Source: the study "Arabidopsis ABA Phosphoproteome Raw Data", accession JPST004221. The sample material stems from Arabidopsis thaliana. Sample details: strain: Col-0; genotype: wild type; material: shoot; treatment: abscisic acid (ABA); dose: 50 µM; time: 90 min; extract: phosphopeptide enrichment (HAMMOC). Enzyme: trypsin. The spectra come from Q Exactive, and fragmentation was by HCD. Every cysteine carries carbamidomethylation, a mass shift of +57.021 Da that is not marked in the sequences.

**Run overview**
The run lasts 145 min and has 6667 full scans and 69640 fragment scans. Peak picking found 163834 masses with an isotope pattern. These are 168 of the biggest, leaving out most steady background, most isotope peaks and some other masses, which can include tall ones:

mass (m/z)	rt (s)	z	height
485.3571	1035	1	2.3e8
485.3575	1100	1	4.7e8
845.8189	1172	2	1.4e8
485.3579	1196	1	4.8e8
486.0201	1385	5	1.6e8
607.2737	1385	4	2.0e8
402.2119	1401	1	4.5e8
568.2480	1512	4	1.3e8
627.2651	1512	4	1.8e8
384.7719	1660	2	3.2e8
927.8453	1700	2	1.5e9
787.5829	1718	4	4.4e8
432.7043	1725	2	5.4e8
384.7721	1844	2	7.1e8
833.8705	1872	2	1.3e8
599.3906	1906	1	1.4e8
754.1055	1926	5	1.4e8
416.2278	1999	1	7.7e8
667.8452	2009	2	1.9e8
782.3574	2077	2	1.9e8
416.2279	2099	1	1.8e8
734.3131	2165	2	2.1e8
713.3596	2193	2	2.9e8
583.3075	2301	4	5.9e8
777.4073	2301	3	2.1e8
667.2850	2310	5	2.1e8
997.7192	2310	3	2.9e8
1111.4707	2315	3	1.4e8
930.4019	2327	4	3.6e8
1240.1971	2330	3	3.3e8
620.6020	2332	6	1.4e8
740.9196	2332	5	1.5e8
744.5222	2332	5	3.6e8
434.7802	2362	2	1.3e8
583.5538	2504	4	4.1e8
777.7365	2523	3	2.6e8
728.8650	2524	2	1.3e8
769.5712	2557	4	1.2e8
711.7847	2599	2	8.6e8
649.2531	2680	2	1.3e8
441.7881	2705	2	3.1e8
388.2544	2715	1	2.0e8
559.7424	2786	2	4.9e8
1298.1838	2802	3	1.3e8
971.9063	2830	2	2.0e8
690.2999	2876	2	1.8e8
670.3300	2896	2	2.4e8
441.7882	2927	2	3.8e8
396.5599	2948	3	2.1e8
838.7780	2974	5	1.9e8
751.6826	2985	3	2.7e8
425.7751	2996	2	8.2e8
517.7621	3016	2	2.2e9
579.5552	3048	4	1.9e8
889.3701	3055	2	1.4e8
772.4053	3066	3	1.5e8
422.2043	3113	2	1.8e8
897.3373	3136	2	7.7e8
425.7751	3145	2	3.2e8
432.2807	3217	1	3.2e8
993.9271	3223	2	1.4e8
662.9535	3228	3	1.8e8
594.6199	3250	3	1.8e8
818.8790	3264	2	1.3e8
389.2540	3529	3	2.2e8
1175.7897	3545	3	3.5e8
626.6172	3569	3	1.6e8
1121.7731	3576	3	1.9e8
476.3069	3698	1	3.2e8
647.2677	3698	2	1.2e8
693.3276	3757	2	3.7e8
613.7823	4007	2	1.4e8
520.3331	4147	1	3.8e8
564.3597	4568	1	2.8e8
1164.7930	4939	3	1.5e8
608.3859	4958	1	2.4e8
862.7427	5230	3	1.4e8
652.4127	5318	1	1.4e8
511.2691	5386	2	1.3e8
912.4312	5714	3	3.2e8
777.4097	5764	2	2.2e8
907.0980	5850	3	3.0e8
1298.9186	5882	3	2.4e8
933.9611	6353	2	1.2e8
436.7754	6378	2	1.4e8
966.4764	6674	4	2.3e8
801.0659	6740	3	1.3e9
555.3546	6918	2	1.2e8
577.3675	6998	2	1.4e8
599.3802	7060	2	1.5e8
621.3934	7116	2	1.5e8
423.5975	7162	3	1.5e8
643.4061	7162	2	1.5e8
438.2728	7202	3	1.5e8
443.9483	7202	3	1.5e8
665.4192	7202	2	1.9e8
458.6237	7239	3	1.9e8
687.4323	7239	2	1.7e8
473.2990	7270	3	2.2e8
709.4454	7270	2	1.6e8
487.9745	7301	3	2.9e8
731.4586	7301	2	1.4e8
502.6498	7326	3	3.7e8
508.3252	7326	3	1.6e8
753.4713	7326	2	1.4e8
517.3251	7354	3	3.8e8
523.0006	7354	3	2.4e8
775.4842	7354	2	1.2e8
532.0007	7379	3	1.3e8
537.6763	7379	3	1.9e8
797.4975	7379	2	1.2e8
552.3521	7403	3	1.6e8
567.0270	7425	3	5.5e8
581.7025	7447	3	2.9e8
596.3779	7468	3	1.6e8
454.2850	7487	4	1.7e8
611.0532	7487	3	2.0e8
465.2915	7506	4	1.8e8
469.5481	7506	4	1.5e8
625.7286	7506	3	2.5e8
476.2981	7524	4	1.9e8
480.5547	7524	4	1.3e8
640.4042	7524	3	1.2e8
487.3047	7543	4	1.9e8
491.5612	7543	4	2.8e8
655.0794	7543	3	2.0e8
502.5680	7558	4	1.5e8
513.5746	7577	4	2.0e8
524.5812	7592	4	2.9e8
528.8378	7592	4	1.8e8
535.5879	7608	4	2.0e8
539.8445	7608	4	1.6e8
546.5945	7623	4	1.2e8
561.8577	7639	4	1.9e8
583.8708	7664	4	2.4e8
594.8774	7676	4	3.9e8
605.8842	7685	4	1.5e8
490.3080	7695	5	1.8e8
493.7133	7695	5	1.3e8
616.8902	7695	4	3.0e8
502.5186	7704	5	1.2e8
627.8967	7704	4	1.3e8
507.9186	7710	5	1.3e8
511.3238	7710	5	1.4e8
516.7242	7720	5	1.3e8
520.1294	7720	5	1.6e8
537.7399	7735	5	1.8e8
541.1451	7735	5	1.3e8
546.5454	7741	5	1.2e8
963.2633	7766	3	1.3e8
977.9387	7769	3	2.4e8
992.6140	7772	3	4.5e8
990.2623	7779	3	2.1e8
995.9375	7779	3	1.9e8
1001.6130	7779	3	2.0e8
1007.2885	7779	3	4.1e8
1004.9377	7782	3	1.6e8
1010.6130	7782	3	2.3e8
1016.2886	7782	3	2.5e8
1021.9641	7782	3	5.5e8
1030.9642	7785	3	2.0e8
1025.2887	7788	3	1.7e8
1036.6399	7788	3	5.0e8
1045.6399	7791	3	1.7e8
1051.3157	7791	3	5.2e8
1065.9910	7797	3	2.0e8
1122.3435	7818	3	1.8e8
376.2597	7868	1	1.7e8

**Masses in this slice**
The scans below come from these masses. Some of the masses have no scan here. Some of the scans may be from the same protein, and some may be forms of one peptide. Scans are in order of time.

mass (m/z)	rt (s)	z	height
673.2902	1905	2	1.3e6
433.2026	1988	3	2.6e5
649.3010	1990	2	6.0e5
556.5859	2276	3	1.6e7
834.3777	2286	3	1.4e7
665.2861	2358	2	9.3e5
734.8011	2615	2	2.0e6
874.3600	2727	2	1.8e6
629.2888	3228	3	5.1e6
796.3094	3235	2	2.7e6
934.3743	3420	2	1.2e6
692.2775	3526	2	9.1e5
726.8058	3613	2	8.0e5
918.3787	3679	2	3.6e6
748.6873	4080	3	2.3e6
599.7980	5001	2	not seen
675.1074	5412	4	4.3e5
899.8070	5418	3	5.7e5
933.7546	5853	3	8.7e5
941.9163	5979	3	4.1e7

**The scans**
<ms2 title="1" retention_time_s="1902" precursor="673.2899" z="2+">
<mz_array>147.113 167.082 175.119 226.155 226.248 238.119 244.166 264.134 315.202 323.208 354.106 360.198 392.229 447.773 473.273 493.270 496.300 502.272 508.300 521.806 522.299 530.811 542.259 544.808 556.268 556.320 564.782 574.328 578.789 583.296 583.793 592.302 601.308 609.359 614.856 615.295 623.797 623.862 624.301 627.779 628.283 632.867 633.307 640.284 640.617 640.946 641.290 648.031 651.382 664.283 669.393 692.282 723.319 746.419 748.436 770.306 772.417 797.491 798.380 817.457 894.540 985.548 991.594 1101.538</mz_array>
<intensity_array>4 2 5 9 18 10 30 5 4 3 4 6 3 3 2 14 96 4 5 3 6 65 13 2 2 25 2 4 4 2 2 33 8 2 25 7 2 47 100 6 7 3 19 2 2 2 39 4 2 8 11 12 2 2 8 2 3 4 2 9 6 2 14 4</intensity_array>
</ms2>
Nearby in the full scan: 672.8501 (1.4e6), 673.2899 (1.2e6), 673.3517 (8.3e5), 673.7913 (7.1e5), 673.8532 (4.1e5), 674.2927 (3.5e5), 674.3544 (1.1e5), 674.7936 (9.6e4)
Peptide: M[Oxidation]DGRFS[Phospho]PVGAGR 99%
Protein: RRM domain-containing protein (C24_LOCUS11950, A0A5S9XA36)
Fragment ions:
- 175.119: y1
- 360.198: y4
- 493.270: y10-H3PO4(2+)
- 542.259: y10(2+)
- 556.320: y6
- 624.301: prec-H3PO4(2+)
- 641.290: prec-CH4SO(2+)
- 664.283: prec-H2O(2+)
- 692.282: b6-H3PO4
- 723.319: y7
- 772.417: y8-H3PO4

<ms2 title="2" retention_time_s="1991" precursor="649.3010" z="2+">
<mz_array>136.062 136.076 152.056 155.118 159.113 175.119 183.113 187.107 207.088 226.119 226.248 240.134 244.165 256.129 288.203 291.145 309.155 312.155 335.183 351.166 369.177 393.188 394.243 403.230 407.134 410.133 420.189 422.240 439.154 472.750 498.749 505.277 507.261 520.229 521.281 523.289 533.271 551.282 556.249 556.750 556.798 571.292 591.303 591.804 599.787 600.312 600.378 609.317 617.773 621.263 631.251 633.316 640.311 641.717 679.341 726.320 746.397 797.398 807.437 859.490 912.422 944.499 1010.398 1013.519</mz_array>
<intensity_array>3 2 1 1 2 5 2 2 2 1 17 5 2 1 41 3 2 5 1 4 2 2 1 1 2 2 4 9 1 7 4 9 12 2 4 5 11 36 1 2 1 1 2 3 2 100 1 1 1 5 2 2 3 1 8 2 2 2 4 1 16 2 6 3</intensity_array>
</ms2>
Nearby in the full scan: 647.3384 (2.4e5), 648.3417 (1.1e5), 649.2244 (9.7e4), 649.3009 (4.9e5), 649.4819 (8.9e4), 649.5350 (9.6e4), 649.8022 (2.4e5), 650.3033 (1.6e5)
Peptide: SVS[Phospho]HKFEDLR 99%
Protein: Aminopeptidase P1 (APP1, F4JQH3)
Fragment ions:
- 159.113: a2
- 175.119: y1
- 187.107: b2
- 256.129: b3-H3PO4
- 288.203: y2
- 393.188: b4-H3PO4
- 403.230: y3
- 472.750: y7(2+)
- 507.261: y8-H3PO4(2+)
- 521.281: b5-H3PO4
- 556.249: y8(2+)
- 556.750: y8(2+)+i
- 556.798: y9-H3PO4(2+)
- 600.312: prec-H3PO4(2+)
- 679.341: y5
- 797.398: b7-H3PO4
- 807.437: y6
- 912.422: b8-H3PO4
- 944.499: y7
- 1010.398: b8
- 1013.519: y8-H3PO4

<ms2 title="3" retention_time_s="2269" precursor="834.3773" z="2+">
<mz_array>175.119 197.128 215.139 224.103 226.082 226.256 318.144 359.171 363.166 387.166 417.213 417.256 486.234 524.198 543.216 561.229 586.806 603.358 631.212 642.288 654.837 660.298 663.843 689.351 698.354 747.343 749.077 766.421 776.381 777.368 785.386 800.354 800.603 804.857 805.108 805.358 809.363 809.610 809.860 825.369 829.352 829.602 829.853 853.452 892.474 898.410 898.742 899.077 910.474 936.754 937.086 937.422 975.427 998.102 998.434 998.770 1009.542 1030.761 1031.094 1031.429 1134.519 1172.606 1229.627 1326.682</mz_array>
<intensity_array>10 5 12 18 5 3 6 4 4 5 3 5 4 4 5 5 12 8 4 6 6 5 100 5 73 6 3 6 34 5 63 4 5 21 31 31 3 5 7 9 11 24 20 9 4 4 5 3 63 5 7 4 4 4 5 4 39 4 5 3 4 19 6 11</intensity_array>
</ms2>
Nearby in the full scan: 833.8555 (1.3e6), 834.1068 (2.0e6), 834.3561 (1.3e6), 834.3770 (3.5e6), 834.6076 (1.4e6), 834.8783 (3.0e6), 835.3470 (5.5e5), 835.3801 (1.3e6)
Peptide: SSS[Phospho]PGYVGSYSVNKR 98%
Protein: RRM domain-containing protein (C24_LOCUS11950, A0A5S9XA36)
Fragment ions:
- 175.119: y1
- 318.144: int PGY
- 417.213: int PGYV
- 417.256: y3
- 561.229: b6-H3PO4
- 586.806: y10(2+)
- 603.358: y5
- 654.837: y12-H2O(2+)
- 660.298: b7-H3PO4
- 663.843: y12(2+)
- 698.354: y13-H3PO4(2+)
- 747.343: y13(2+)
- 766.421: y6
- 785.386: prec-H3PO4(2+)
- 825.369: prec-H2O(2+)
- 853.452: y7
- 910.474: y8
- 1009.542: y9
- 1172.606: y10
- 1229.627: y11
- 1326.682: y12

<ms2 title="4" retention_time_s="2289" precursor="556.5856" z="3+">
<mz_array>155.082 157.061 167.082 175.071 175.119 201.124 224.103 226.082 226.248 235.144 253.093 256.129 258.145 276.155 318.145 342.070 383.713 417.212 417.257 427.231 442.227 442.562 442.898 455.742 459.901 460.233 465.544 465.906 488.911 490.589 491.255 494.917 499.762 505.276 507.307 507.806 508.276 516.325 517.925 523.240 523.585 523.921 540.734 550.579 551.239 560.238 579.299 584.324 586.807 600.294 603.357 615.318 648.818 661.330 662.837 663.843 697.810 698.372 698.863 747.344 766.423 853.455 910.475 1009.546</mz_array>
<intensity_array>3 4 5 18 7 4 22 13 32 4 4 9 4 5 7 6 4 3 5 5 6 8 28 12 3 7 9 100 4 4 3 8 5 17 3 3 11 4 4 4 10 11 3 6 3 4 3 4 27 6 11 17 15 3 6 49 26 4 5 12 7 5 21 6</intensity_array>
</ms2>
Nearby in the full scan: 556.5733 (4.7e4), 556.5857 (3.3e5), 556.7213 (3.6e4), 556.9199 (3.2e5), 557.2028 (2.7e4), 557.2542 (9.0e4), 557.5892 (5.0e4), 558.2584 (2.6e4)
Same neutral mass as scan 3, in a different charge state and at about the same time. Shared peaks include scan 3's y5, y6, y7, y8, y9, y10(2+), y12(2+) and y13(2+).
Peptide: SSS[Phospho]PGYVGSYSVNKR 95%
Protein: RRM domain-containing protein (C24_LOCUS11950, A0A5S9XA36)
Fragment ions:
- 157.061: b2-H2O
- 175.071: b2
- 175.119: y1
- 318.145: int PGY
- 342.070: b3
- 383.713: y6(2+)
- 417.212: int PGYV
- 417.257: y3
- 427.231: y7(2+)
- 442.898: y12(3+)
- 455.742: y8(2+)
- 505.276: y9(2+)
- 516.325: y4
- 550.579: prec-H2O(3+)
- 586.807: y10(2+)
- 603.357: y5
- 615.318: y11(2+)
- 663.843: y12(2+)
- 747.344: y13(2+)
- 766.423: y6
- 853.455: y7
- 910.475: y8
- 1009.546: y9

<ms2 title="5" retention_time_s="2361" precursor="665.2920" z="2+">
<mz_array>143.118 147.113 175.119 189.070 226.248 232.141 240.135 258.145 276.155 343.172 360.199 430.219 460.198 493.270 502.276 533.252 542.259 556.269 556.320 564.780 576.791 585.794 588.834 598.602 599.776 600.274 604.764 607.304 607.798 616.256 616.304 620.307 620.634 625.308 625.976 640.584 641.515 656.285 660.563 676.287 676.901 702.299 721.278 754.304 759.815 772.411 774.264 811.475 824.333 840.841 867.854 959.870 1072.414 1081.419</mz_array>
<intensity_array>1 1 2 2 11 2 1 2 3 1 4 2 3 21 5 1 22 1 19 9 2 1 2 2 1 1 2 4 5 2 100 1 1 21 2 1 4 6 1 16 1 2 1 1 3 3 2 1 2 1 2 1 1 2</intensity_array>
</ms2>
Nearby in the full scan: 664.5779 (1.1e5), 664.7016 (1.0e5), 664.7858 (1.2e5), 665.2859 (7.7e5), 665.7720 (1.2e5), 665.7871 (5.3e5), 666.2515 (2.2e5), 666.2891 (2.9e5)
Compared with scan 1, the neutral mass is about 16.00 Da lighter. The peaks in common include that scan's y1, y4, y6 and y10(2+).
Peptide: MDGRFS[Phospho]PVGAGR 99%
Protein: RRM domain-containing protein (C24_LOCUS11950, A0A5S9XA36)
Fragment ions:
- 175.119: y1
- 232.141: y2
- 343.172: y4-NH3
- 360.199: y4
- 460.198: b4
- 493.270: y10-H3PO4(2+)
- 533.252: y10-H2O(2+)
- 542.259: y10(2+)
- 556.320: y6
- 599.776: y11(2+)
- 600.274: y11(2+)+i
- 616.304: prec-H3PO4(2+)
- 656.285: prec-H2O(2+)
- 676.287: b6-H3PO4
- 772.411: y8-H3PO4
- 774.264: b6
- 1081.419: b10-NH3

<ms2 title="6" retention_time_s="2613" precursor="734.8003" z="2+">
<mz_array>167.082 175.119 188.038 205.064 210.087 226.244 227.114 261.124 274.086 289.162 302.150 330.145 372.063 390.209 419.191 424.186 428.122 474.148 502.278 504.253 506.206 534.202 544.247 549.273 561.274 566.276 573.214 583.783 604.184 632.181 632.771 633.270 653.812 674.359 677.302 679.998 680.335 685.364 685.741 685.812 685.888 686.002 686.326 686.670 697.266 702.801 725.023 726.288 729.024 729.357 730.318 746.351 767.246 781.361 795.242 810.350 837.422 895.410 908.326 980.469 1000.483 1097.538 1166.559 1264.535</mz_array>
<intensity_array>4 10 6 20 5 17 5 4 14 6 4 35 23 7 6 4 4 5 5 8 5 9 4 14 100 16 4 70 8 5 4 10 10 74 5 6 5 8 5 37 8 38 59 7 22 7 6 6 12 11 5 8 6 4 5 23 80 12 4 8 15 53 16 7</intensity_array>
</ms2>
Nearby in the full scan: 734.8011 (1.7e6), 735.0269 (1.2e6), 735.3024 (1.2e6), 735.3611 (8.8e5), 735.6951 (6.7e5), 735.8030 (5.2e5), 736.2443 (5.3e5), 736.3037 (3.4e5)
Peptide: GM[Oxidation]S[Phospho]PYYIGNTNR 99%
Protein: RRM domain-containing protein (C24_LOCUS11950, A0A5S9XA36)
Fragment ions:
- 175.119: y1
- 205.064: b2
- 261.124: int PY
- 274.086: b3-H3PO4
- 289.162: y2
- 372.063: b3
- 390.209: y3
- 424.186: int PYY
- 428.122: int S[Phospho]PY
- 504.253: y4
- 534.202: b5-H3PO4
- 544.247: y5-NH3
- 549.273: y9(2+)
- 561.274: y5
- 583.783: y10-H3PO4(2+)
- 604.184: a5
- 632.181: b5
- 632.771: y10(2+)
- 674.359: y6
- 685.812: prec-H3PO4(2+)
- 697.266: b6-H3PO4
- 702.801: prec-CH4SO(2+)
- 726.288: prec-NH3(2+)
- 767.246: a6
- 795.242: b6
- 810.350: b7-H3PO4
- 837.422: y7
- 908.326: b7
- 1000.483: y8
- 1097.538: y9
- 1166.559: y10-H3PO4
- 1264.535: y10

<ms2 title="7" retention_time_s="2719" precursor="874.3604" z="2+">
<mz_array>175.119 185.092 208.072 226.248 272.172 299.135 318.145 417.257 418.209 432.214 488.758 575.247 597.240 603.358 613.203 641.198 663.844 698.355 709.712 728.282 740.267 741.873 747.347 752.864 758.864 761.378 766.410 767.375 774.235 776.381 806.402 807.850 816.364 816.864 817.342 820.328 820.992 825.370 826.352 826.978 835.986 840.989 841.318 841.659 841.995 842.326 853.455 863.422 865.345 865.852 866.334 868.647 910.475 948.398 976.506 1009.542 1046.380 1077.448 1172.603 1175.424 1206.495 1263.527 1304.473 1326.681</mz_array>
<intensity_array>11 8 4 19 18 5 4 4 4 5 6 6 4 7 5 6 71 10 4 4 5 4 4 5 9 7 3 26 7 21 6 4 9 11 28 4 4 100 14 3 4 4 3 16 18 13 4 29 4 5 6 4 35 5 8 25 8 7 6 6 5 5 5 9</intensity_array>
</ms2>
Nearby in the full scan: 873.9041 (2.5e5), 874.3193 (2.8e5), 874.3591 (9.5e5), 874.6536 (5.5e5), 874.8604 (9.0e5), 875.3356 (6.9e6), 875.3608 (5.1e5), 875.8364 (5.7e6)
Relative to scan 3, this peptide measures about 79.97 Da heavier. The peaks in common include that scan's y5, y7, y8, y9, y10, y12, y12(2+) and y13(2+).
Peptide: S[Phospho]SS[Phospho]PGYVGSYSVNKR 90% or SS[Phospho]S[Phospho]PGYVGSYSVNKR 5%
Protein: RRM domain-containing protein (C24_LOCUS11950, A0A5S9XA36)
Fragment ions for the leading candidate:
- 175.119: y1
- 318.145: int PGY
- 417.257: y3
- 603.358: y5
- 641.198: b6-H3PO4
- 663.844: y12(2+)
- 698.355: y13-H3PO4(2+)
- 740.267: b7-H3PO4
- 741.873: y14-H3PO4(2+)
- 747.347: y13(2+)
- 825.370: prec-H3PO4(2+)
- 853.455: y7
- 865.852: prec-NH3(2+)
- 910.475: y8
- 1009.542: y9
- 1172.603: y10
- 1326.681: y12

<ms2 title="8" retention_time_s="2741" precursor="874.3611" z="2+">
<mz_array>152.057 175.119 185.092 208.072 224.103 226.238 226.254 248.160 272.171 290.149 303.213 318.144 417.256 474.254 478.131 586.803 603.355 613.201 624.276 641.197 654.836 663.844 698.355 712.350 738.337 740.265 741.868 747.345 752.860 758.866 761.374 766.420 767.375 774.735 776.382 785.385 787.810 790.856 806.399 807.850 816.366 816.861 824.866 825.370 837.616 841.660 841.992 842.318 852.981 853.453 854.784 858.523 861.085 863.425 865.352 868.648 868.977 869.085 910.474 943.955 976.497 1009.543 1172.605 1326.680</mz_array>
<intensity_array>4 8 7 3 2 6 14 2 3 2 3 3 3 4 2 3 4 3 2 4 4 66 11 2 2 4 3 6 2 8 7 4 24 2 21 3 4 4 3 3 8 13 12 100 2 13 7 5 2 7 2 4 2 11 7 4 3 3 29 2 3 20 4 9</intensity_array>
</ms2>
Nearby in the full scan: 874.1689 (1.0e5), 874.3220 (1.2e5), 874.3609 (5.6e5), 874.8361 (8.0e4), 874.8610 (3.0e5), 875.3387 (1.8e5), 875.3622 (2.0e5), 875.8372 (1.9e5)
Same precursor as scan 7 and at about the same time. The peaks in common include scan 7's y5, y7, y8, y9, y10, y12, y12(2+) and y13(2+).
Peptide: S[Phospho]SS[Phospho]PGYVGSYSVNKR 98%
Protein: RRM domain-containing protein (C24_LOCUS11950, A0A5S9XA36)
Fragment ions:
- 175.119: y1
- 303.213: y2
- 318.144: int PGY
- 417.256: y3
- 478.131: b5-H3PO4
- 586.803: y10(2+)
- 603.355: y5
- 641.197: b6-H3PO4
- 654.836: y12-H2O(2+)
- 663.844: y12(2+)
- 698.355: y13-H3PO4(2+)
- 738.337: y13-H2O(2+)
- 740.265: b7-H3PO4
- 741.868: y14-H3PO4(2+)
- 747.345: y13(2+)
- 766.420: y6
- 790.856: y14(2+)
- 825.370: prec-H3PO4(2+)
- 853.453: y7
- 865.352: prec-H2O(2+)
- 910.474: y8
- 1009.543: y9
- 1172.605: y10
- 1326.680: y12

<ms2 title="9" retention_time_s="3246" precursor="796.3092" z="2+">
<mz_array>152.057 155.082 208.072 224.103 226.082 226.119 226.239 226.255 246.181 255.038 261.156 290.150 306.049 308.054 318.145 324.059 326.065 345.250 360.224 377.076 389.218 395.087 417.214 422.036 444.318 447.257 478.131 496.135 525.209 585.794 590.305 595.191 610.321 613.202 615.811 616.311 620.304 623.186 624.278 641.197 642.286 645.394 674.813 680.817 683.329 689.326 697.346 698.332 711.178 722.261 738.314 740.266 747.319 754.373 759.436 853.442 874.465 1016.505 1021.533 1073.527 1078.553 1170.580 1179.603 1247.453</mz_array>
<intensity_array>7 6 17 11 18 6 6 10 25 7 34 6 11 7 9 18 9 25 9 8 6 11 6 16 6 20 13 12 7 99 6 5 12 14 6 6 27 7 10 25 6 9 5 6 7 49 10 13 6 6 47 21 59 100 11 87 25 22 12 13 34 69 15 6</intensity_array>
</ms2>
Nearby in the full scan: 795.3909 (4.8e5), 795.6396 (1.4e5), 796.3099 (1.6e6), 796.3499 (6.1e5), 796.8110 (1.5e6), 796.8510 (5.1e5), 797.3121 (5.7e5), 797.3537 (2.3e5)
Relative to scan 7, the neutral mass is about 156.10 Da lighter. Moved by the same mass: scan 7's y3 to 261.156 (y2 here), y5 to 447.257 (y4 here), y7 to 697.346 (y6 here), y8 to 754.373 (y7 here), y9 to 853.442 (y8 here).
Peptide: S[Phospho]SS[Phospho]PGYVGSYSVNK 80% or SS[Phospho]S[Phospho]PGYVGSYSVNK 20%
Protein: RRM domain-containing protein (C24_LOCUS11950, A0A5S9XA36)
Fragment ions for the leading candidate:
- 155.082: int PG
- 255.038: b2
- 261.156: y2
- 318.145: int PGY
- 324.059: b3-H3PO4
- 360.224: y3
- 417.214: int PGYV
- 422.036: b3
- 447.257: y4
- 478.131: b5-H3PO4
- 585.794: y11(2+)
- 610.321: y5
- 620.304: y12-H3PO4(2+)
- 641.197: b6-H3PO4
- 697.346: y6
- 740.266: b7-H3PO4
- 747.319: prec-H3PO4(2+)
- 754.373: y7
- 853.442: y8
- 1016.505: y9
- 1073.527: y10
- 1170.580: y11

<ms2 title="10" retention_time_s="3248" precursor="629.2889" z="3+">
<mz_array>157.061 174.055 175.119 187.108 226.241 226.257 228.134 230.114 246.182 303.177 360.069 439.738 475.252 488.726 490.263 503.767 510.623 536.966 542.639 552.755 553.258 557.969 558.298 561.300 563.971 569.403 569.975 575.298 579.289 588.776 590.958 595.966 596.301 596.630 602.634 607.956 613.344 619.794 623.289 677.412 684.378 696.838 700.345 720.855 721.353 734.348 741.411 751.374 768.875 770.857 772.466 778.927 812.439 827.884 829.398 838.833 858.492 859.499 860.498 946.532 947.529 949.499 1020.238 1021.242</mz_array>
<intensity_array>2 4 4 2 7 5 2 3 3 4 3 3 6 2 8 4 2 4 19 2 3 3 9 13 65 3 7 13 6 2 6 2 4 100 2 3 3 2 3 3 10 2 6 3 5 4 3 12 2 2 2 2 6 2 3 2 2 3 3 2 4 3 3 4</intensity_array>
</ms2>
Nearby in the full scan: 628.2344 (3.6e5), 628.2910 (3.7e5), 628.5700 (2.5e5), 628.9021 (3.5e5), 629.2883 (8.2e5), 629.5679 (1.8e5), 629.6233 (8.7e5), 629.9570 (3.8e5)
Peptide: none found

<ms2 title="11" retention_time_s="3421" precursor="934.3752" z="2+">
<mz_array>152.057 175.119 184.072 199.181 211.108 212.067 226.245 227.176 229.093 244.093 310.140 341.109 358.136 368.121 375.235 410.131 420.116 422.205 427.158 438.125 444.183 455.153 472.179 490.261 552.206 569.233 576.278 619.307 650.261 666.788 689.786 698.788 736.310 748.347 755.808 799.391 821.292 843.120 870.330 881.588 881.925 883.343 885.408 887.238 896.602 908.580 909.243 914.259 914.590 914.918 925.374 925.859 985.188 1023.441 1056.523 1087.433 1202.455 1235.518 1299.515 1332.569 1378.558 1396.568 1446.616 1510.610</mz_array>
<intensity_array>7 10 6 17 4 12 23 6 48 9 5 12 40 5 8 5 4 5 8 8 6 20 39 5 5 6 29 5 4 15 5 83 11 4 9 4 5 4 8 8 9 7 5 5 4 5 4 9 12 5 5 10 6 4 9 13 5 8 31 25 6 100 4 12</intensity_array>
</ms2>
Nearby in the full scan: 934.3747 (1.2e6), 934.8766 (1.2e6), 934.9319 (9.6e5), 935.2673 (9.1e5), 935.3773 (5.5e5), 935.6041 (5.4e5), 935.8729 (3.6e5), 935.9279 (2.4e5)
Peptide: NNENPPDGFM[Oxidation]CPGGW[Dioxidation]K 85% or something unlisted 15%
Protein: ATP sulfurylase 1, chloroplastic (APS1, Q9LIK9)
Fragment ions:
- 212.067: b2-NH3
- 229.093: b2
- 244.093: int NE
- 310.140: int PPD
- 341.109: b3-NH3
- 358.136: b3
- 422.205: y3
- 444.183: a4
- 455.153: b4-NH3
- 472.179: b4
- 552.206: b5-NH3
- 569.233: b5
- 576.278: y5
- 650.261: y11(2+)
- 666.788: y12-CH4SO(2+)
- 689.786: y12-H2O(2+)
- 698.788: y12(2+)
- 736.310: y6
- 755.808: y13(2+)
- 883.343: y7
- 925.374: prec-H2O(2+)
- 925.859: prec-NH3(2+)
- 1023.441: y9-CH4SO
- 1087.433: y9
- 1202.455: y10
- 1235.518: y11-CH4SO
- 1299.515: y11
- 1332.569: y12-CH4SO
- 1378.558: y12-H2O
- 1396.568: y12
- 1446.616: y13-CH4SO
- 1510.610: y13

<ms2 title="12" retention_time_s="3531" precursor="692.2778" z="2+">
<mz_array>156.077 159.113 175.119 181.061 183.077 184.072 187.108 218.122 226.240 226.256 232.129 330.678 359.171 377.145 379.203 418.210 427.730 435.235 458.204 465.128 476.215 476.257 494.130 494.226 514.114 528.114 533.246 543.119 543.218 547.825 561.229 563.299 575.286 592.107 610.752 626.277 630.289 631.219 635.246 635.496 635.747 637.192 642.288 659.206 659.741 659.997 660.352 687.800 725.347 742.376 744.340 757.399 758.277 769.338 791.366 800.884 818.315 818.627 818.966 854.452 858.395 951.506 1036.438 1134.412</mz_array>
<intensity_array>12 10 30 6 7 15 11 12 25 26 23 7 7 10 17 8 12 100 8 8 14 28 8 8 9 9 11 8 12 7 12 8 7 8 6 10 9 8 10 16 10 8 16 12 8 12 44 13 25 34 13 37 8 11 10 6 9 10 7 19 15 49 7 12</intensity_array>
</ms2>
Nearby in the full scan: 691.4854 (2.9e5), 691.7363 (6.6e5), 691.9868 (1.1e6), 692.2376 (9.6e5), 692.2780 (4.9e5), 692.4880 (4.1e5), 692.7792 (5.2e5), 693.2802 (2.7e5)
Peptide: SSS[Phospho]PGYVGSYSVN 40% or SS[Phospho]SPGYVGSYSVN 10% or S[Phospho]SSPGYVGSYSVN 5% or something unlisted 45%
Protein: RRM domain-containing protein (C24_LOCUS11950, A0A5S9XA36), if the peptide is right
Fragment ions for the leading candidate:
- 232.129: y2
- 561.229: b6-H3PO4
- 626.277: y6
- 659.206: b6
- 725.347: y7
- 758.277: b7
- 1134.412: b11-H2O

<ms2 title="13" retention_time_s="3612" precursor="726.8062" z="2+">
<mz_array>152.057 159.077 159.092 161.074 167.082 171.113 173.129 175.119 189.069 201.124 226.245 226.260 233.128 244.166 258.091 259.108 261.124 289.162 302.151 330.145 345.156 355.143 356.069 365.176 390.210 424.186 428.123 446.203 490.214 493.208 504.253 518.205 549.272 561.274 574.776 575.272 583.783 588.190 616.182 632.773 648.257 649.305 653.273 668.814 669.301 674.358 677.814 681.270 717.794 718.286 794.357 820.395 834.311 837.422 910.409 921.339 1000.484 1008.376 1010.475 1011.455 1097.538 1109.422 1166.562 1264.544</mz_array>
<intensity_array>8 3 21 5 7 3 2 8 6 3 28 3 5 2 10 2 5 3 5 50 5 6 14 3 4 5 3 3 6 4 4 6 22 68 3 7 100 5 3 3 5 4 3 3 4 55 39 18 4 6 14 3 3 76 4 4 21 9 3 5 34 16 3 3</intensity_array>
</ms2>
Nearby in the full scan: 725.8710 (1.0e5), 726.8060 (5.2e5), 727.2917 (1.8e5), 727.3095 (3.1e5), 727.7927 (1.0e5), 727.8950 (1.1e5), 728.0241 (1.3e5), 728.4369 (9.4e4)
Against scan 6, this peptide measures about 15.99 Da lighter. Shared peaks include that scan's y5, y6, y7, y8, y9, y9(2+), y10 and y10(2+). Shifted by that mass: scan 6's b3 to 356.069, b5 to 616.182.
Peptide: GMS[Phospho]PYYIGNTNR 99%
Protein: RRM domain-containing protein (C24_LOCUS11950, A0A5S9XA36)
Fragment ions:
- 161.074: a2
- 171.113: int IG
- 175.119: y1
- 189.069: b2
- 233.128: int PY-CO
- 258.091: b3-H3PO4
- 261.124: int PY
- 289.162: y2
- 355.143: b4-H3PO4
- 356.069: b3
- 390.210: y3
- 424.186: int PYY
- 428.123: int S[Phospho]PY
- 504.253: y4
- 518.205: b5-H3PO4
- 549.272: y9(2+)
- 561.274: y5
- 583.783: y10-H3PO4(2+)
- 588.190: a5
- 616.182: b5
- 632.773: y10(2+)
- 649.305: y11-H3PO4(2+)
- 674.358: y6
- 677.814: prec-H3PO4(2+)
- 681.270: b6-H3PO4
- 717.794: prec-H2O(2+)
- 718.286: prec-NH3(2+)
- 794.357: b7-H3PO4
- 820.395: y7-NH3
- 837.422: y7
- 1000.484: y8
- 1097.538: y9
- 1166.562: y10-H3PO4
- 1264.544: y10

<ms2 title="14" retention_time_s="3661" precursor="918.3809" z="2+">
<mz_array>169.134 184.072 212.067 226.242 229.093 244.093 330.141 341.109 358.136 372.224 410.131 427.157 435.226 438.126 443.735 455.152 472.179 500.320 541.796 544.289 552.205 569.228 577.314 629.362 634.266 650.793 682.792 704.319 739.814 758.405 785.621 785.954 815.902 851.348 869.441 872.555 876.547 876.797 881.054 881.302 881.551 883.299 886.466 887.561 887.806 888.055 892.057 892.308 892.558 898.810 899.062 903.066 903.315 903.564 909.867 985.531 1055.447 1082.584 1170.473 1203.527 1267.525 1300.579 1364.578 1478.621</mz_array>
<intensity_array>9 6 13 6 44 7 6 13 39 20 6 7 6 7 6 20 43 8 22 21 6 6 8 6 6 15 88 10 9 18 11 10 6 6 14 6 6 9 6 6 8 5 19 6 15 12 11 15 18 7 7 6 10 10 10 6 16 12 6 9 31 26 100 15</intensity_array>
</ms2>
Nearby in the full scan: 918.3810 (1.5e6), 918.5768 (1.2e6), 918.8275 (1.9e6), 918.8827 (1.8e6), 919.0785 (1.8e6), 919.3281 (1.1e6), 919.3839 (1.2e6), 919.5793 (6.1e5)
Relative to scan 11, this peptide measures about 31.99 Da lighter. The peaks in common include scan 11's b2, b3, b4 and b5. Shifted by that mass: that scan's y5 to 544.289, y6 to 704.319, y7 to 851.348, y9 to 1055.447, y10 to 1170.473.
Peptide: NNENPPDGFM[Oxidation]CPGGWK 99%
Protein: ATP sulfurylase 1, chloroplastic (APS1, Q9LIK9)
Fragment ions:
- 212.067: b2-NH3
- 229.093: b2
- 244.093: int NE
- 330.141: a3
- 341.109: b3-NH3
- 358.136: b3
- 455.152: b4-NH3
- 472.179: b4
- 544.289: y5
- 552.205: b5-NH3
- 569.228: b5
- 634.266: y11(2+)
- 650.793: y12-CH4SO(2+)
- 682.792: y12(2+)
- 704.319: y6
- 739.814: y13(2+)
- 851.348: y7
- 909.867: prec-NH3(2+)
- 1055.447: y9
- 1170.473: y10
- 1203.527: y11-CH4SO
- 1267.525: y11
- 1300.579: y12-CH4SO
- 1364.578: y12
- 1478.621: y13

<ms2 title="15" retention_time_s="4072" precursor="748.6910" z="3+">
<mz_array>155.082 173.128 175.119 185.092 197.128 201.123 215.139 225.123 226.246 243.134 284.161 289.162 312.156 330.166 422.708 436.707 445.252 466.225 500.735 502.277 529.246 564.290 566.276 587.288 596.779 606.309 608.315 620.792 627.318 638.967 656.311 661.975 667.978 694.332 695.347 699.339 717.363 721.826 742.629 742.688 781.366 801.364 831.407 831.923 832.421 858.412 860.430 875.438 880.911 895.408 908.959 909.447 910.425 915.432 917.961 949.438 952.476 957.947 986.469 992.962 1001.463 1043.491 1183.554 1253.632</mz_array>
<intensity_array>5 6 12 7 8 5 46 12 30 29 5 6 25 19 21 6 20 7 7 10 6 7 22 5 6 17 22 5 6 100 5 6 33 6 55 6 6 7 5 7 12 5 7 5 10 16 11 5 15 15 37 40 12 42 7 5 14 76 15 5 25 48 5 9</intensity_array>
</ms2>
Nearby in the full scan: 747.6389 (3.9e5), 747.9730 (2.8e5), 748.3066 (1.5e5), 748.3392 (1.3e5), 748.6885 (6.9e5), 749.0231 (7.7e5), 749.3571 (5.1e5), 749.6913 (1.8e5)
Peptide: ELSPGPSRS[Phospho]PLGAGYSYGVNR 80% or ELSPGPS[Phospho]RSPLGAGYSYGVNR 20%
Protein: RRM domain-containing protein (C24_LOCUS11950, A0A5S9XA36)
Fragment ions for the leading candidate:
- 155.082: int PG
- 173.128: int LS-CO
- 175.119: y1
- 185.092: int SP
- 201.123: int LS
- 215.139: a2
- 225.123: b2-H2O
- 243.134: b2
- 289.162: y2
- 312.156: b3-H2O
- 330.166: b3
- 445.252: y4
- 608.315: y5
- 620.792: b12-H2O(2+)
- 627.318: y12(2+)
- 638.967: y18(3+)
- 656.311: b13-H2O(2+)
- 667.978: y19(3+)
- 695.347: y6
- 742.688: prec-H2O(3+)
- 831.923: y16-H3PO4(2+)
- 832.421: y16-H3PO4(2+)+i
- 858.412: y7
- 860.430: y17-H3PO4(2+)
- 880.911: y16(2+)
- 908.959: y18-H3PO4(2+)
- 915.432: y8
- 949.438: y18-NH3(2+)
- 952.476: y19-H3PO4(2+)
- 957.947: y18(2+)
- 986.469: y9
- 1001.463: y19(2+)
- 1043.491: y10
- 1183.554: b11-H2O
- 1253.632: y12

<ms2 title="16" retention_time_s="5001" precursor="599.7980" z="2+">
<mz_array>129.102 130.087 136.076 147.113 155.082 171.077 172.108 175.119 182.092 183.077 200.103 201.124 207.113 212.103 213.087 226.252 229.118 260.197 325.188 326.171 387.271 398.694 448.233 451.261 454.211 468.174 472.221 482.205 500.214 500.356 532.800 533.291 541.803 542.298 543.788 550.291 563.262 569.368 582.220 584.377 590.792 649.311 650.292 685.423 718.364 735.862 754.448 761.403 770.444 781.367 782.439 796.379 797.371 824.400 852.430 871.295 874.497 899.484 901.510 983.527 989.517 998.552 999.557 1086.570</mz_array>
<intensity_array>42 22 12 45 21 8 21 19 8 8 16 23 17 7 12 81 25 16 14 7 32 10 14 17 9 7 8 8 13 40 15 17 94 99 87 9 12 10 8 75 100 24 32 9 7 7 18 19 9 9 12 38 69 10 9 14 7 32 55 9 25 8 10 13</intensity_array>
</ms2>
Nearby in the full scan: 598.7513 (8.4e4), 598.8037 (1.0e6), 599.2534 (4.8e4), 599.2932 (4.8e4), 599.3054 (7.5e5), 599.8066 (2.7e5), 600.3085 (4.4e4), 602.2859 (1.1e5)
Peptide: QAFS[Phospho]TPNLLK 98%
Protein: 5'-methylthioadenosine nucleosidase (MTN1, Q9T0I8)
Fragment ions:
- 129.102: y1-H2O
- 130.087: y1-NH3
- 147.113: y1
- 172.108: a2
- 182.092: b2-H2O
- 183.077: b2-NH3
- 200.103: b2
- 260.197: y2
- 325.188: int PNL
- 451.261: y8-H3PO4(2+)
- 584.377: y5
- 590.792: prec-H2O(2+)
- 685.423: y6
- 754.448: y7-H3PO4
- 852.430: y7
- 901.510: y8-H3PO4
Apparently also in the isolation window: KLDVISNEVFSNCLR [z=3] - y1 175.119, y3 448.233, b5 569.368, y5 649.311, b7 770.444, y6 796.379, b8 899.484, b9 998.552

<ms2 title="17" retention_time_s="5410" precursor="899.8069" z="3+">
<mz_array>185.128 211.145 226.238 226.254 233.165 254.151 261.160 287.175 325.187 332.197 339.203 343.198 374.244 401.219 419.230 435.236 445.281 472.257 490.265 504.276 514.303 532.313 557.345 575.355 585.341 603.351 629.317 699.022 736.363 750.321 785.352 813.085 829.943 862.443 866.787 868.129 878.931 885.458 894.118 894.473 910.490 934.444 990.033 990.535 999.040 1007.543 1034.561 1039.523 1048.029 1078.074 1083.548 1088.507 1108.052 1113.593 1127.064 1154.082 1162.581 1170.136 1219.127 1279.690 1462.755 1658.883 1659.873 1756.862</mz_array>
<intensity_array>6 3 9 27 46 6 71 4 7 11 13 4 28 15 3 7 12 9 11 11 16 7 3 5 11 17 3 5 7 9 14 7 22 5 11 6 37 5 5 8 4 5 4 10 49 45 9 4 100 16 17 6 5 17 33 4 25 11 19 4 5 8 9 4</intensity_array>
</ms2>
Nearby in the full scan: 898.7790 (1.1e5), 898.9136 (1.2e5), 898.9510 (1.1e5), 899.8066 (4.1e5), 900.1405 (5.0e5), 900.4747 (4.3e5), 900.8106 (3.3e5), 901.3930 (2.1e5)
Peptide: IFLASAPLQPVNS[Phospho]SGKPPLAGHPYR 85% or IFLASAPLQPVNSS[Phospho]GKPPLAGHPYR 15%
Protein: Probable WRKY transcription factor 11 (WRKY11, Q9SV15)
Fragment ions for the leading candidate:
- 185.128: int LA
- 211.145: int PL
- 233.165: a2
- 261.160: b2
- 325.187: int QPV
- 332.197: int FLA
- 339.203: int PLQ
- 343.198: int LASA
- 374.244: b3
- 419.230: int FLAS
- 435.236: y3
- 445.281: b4
- 504.276: y9(2+)
- 514.303: b5-H2O
- 532.313: b5
- 575.355: a6
- 585.341: b6-H2O
- 603.351: b6
- 629.317: y5
- 813.085: y23(3+)
- 829.943: y16-H3PO4(2+)
- 878.931: y16(2+)
- 885.458: b17-H2O(2+)
- 910.490: y8
- 934.444: y17-NH3(2+)
- 999.040: y19-H3PO4(2+)
- 1007.543: y9
- 1034.561: y20-H3PO4(2+)
- 1039.523: y19-NH3(2+)
- 1048.029: y19(2+)
- 1078.074: y21-H3PO4(2+)
- 1083.548: y20(2+)
- 1113.593: y22-H3PO4(2+)
- 1127.064: y21(2+)
- 1162.581: y22(2+)
- 1170.136: y23-H3PO4(2+)
- 1219.127: y23(2+)
- 1279.690: y12
- 1462.755: y14-H3PO4
- 1658.883: y16-H3PO4
- 1659.873: y16-H3PO4+i
- 1756.862: y16

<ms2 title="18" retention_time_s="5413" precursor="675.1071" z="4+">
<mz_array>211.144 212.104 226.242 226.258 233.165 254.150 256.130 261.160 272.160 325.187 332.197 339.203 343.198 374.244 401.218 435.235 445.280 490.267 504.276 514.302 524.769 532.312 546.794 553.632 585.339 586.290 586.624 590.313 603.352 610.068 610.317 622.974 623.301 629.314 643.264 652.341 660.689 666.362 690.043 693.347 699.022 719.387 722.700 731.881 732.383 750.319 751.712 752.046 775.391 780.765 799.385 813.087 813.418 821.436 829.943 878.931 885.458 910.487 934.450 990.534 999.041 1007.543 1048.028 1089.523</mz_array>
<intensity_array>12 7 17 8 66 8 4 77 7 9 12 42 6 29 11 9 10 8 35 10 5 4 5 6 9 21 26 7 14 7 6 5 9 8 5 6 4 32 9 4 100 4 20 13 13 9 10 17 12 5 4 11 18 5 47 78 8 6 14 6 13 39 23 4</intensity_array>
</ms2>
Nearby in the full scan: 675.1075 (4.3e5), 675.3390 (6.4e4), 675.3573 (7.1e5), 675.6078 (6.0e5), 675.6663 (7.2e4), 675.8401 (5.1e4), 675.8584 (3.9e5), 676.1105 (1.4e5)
Same neutral mass as scan 17, in a different charge state and at about the same time. The peaks in common include that scan's y3, y5, y8, y9, y9(2+), y16(2+), y19(2+) and y23(3+).
Peptide: IFLASAPLQPVNS[Phospho]SGKPPLAGHPYR 55% or IFLASAPLQPVNSS[Phospho]GKPPLAGHPYR 35%
Protein: Probable WRKY transcription factor 11 (WRKY11, Q9SV15)
Fragment ions for the leading candidate:
- 211.144: int PL
- 233.165: a2
- 254.150: int LAS-H2O
- 256.130: int SAP
- 261.160: b2
- 272.160: int LAS
- 325.187: int QPV
- 332.197: int FLA
- 339.203: int PLQ
- 343.198: int LASA
- 374.244: b3
- 435.235: y3
- 445.280: b4
- 504.276: y9(2+)
- 514.302: b5-H2O
- 532.312: b5
- 585.339: b6-H2O
- 586.290: y16(3+)
- 586.624: y16(3+)+i
- 603.352: b6
- 610.068: y23(4+)
- 610.317: y23(4+)+i
- 629.314: y5
- 699.022: y19(3+)
- 722.700: y20(3+)
- 731.881: y14-H3PO4(2+)
- 732.383: y14-H3PO4(2+)+i
- 751.712: y21(3+)
- 752.046: y21(3+)+i
- 775.391: y22(3+)
- 813.087: y23(3+)
- 813.418: y23(3+)+i
- 829.943: y16-H3PO4(2+)
- 878.931: y16(2+)
- 885.458: b17-H2O(2+)
- 910.487: y8
- 934.450: y17-NH3(2+)
- 999.041: y19-H3PO4(2+)
- 1007.543: y9
- 1048.028: y19(2+)

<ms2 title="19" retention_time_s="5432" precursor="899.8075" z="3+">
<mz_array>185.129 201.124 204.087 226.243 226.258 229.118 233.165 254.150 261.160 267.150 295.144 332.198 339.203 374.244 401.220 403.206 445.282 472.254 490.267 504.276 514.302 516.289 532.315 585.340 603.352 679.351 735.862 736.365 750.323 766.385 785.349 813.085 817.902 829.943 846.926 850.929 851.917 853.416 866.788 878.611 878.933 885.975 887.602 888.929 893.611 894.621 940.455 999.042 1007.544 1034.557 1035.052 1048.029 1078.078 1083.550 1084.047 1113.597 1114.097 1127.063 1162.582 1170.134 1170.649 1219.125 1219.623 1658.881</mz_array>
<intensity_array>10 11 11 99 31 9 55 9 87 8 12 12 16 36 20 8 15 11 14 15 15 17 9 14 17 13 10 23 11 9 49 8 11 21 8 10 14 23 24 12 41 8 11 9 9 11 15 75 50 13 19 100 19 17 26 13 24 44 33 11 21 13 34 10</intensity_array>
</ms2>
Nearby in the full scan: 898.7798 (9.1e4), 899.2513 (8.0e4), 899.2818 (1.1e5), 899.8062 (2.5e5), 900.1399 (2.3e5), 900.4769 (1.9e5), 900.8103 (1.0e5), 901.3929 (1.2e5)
Peptide: IFLASAPLQPVNSS[Phospho]GKPPLAGHPYR 50% or IFLASAPLQPVNS[Phospho]SGKPPLAGHPYR 40%
Protein: Probable WRKY transcription factor 11 (WRKY11, Q9SV15)
Fragment ions for the leading candidate:
- 185.129: int LA
- 233.165: a2
- 261.160: b2
- 332.198: int FLA
- 339.203: int PLQ
- 374.244: b3
- 445.282: b4
- 504.276: y9(2+)
- 514.302: b5-H2O
- 532.315: b5
- 585.340: b6-H2O
- 603.352: b6
- 813.085: y23(3+)
- 829.943: y16-H3PO4(2+)
- 878.933: y16(2+)
- 999.042: y19-H3PO4(2+)
- 1007.544: y9
- 1034.557: y20-H3PO4(2+)
- 1035.052: b20(2+)
- 1048.029: y19(2+)
- 1078.078: y21-H3PO4(2+)
- 1083.550: y20(2+)
- 1084.047: y20(2+)+i
- 1113.597: y22-H3PO4(2+)
- 1114.097: y22-H3PO4(2+)+i
- 1127.063: y21(2+)
- 1162.582: y22(2+)
- 1170.134: y23-H3PO4(2+)
- 1219.125: y23(2+)
- 1219.623: y23(2+)+i
- 1658.881: y16-H3PO4

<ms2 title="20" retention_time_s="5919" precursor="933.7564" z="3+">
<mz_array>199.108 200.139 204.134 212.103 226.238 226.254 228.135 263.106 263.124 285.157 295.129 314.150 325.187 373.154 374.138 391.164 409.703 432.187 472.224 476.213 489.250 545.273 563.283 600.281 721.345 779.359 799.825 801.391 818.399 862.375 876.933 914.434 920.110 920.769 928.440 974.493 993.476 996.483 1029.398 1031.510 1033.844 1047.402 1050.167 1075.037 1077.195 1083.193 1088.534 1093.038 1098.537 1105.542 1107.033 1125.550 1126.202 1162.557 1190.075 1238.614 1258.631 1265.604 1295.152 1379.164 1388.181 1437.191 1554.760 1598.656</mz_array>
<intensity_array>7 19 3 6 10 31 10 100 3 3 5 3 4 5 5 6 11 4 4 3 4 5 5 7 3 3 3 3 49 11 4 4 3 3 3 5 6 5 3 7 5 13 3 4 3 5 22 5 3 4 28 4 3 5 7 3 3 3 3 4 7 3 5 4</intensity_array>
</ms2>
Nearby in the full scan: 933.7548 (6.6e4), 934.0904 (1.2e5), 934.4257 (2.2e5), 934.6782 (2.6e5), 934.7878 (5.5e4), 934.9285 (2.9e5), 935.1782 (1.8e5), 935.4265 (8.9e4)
Peptide: S[Phospho]PTPETEGPAPFSYGIGGGVPSSDVSAR 70% or SPT[Phospho]PETEGPAPFSYGIGGGVPSSDVSAR 15% or something unlisted 15%
Protein: RRM domain-containing protein (C24_LOCUS11950, A0A5S9XA36)
Fragment ions for the leading candidate:
- 228.135: int GIG
- 285.157: int GIGG
- 409.703: y8(2+)
- 721.345: y7
- 818.399: y8
- 876.933: y18(2+)
- 974.493: y10
- 1029.398: b10-H2O
- 1031.510: y11
- 1047.402: b10
- 1088.534: y12
- 1258.631: y14
- 1598.656: b15

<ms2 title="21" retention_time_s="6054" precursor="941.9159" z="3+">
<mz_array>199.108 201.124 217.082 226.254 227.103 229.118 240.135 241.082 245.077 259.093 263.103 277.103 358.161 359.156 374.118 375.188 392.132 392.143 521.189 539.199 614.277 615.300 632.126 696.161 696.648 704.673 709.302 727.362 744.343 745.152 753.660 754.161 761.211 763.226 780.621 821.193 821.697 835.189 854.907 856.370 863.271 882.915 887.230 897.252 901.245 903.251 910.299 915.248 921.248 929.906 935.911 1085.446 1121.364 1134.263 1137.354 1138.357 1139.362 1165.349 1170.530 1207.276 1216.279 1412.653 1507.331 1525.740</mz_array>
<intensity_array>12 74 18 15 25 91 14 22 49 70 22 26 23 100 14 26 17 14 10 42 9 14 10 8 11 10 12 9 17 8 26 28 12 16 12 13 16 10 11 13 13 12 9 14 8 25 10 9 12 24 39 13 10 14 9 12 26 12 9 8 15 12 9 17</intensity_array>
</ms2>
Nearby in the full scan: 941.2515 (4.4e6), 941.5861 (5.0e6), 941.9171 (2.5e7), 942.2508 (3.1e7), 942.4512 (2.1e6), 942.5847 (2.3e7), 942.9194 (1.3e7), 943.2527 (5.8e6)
Peptide: no peptide assigned
Some peaks fit a peptide that may have been co-isolated: DLQQEIQEGEIEIPEN [z=2] - b2 229.118, y3 359.156, b5 614.277, b6 727.362, b10 1170.530, b12 1412.653, b13 1525.740

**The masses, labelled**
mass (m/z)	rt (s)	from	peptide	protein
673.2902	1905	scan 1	M[Oxidation]DGRFS[Phospho]PVGAGR	RRM domain-containing protein (A0A5S9XA36)
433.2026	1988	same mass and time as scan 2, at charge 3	SVS[Phospho]HKFEDLR	APP1
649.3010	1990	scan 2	SVS[Phospho]HKFEDLR	APP1
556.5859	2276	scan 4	SSS[Phospho]PGYVGSYSVNKR	RRM domain-containing protein (A0A5S9XA36)
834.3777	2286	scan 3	SSS[Phospho]PGYVGSYSVNKR	RRM domain-containing protein (A0A5S9XA36)
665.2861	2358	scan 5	MDGRFS[Phospho]PVGAGR	RRM domain-containing protein (A0A5S9XA36)
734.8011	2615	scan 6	GM[Oxidation]S[Phospho]PYYIGNTNR	RRM domain-containing protein (A0A5S9XA36)
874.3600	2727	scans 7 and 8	S[Phospho]SS[Phospho]PGYVGSYSVNKR	RRM domain-containing protein (A0A5S9XA36)
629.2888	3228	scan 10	no label	-
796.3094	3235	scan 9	S[Phospho]SS[Phospho]PGYVGSYSVNK (site uncertain)	RRM domain-containing protein (A0A5S9XA36)
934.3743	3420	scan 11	NNENPPDGFM[Oxidation]CPGGW[Dioxidation]K	APS1
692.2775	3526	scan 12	SSS[Phospho]PGYVGSYSVN (only a guess)	RRM domain-containing protein (A0A5S9XA36), if the peptide is right
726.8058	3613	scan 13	GMS[Phospho]PYYIGNTNR	RRM domain-containing protein (A0A5S9XA36)
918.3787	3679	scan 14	NNENPPDGFM[Oxidation]CPGGWK	APS1
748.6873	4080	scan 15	ELSPGPSRS[Phospho]PLGAGYSYGVNR (site uncertain)	RRM domain-containing protein (A0A5S9XA36)
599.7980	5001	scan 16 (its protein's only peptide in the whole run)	QAFS[Phospho]TPNLLK	MTN1 (rests on one peptide)
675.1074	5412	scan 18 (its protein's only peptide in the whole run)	IFLASAPLQPVNS[Phospho]SGKPPLAGHPYR (site uncertain)	WRKY11 (rests on one peptide)
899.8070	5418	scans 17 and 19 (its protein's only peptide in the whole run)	IFLASAPLQPVNS[Phospho]SGKPPLAGHPYR (site uncertain)	WRKY11 (rests on one peptide)
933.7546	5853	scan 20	S[Phospho]PTPETEGPAPFSYGIGGGVPSSDVSAR (site uncertain)	RRM domain-containing protein (A0A5S9XA36)
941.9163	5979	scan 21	no label	-

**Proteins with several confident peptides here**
- Scans 1, 3, 4, 5, 6, 7, 8, 9, 13, 15 and 20: 6 peptides of RRM domain-containing protein (C24_LOCUS11950, A0A5S9XA36). These scans cover residues 187-207, 231-242, 281-292 and 444-486 of its 521 residues. Scan 12 may belong here too.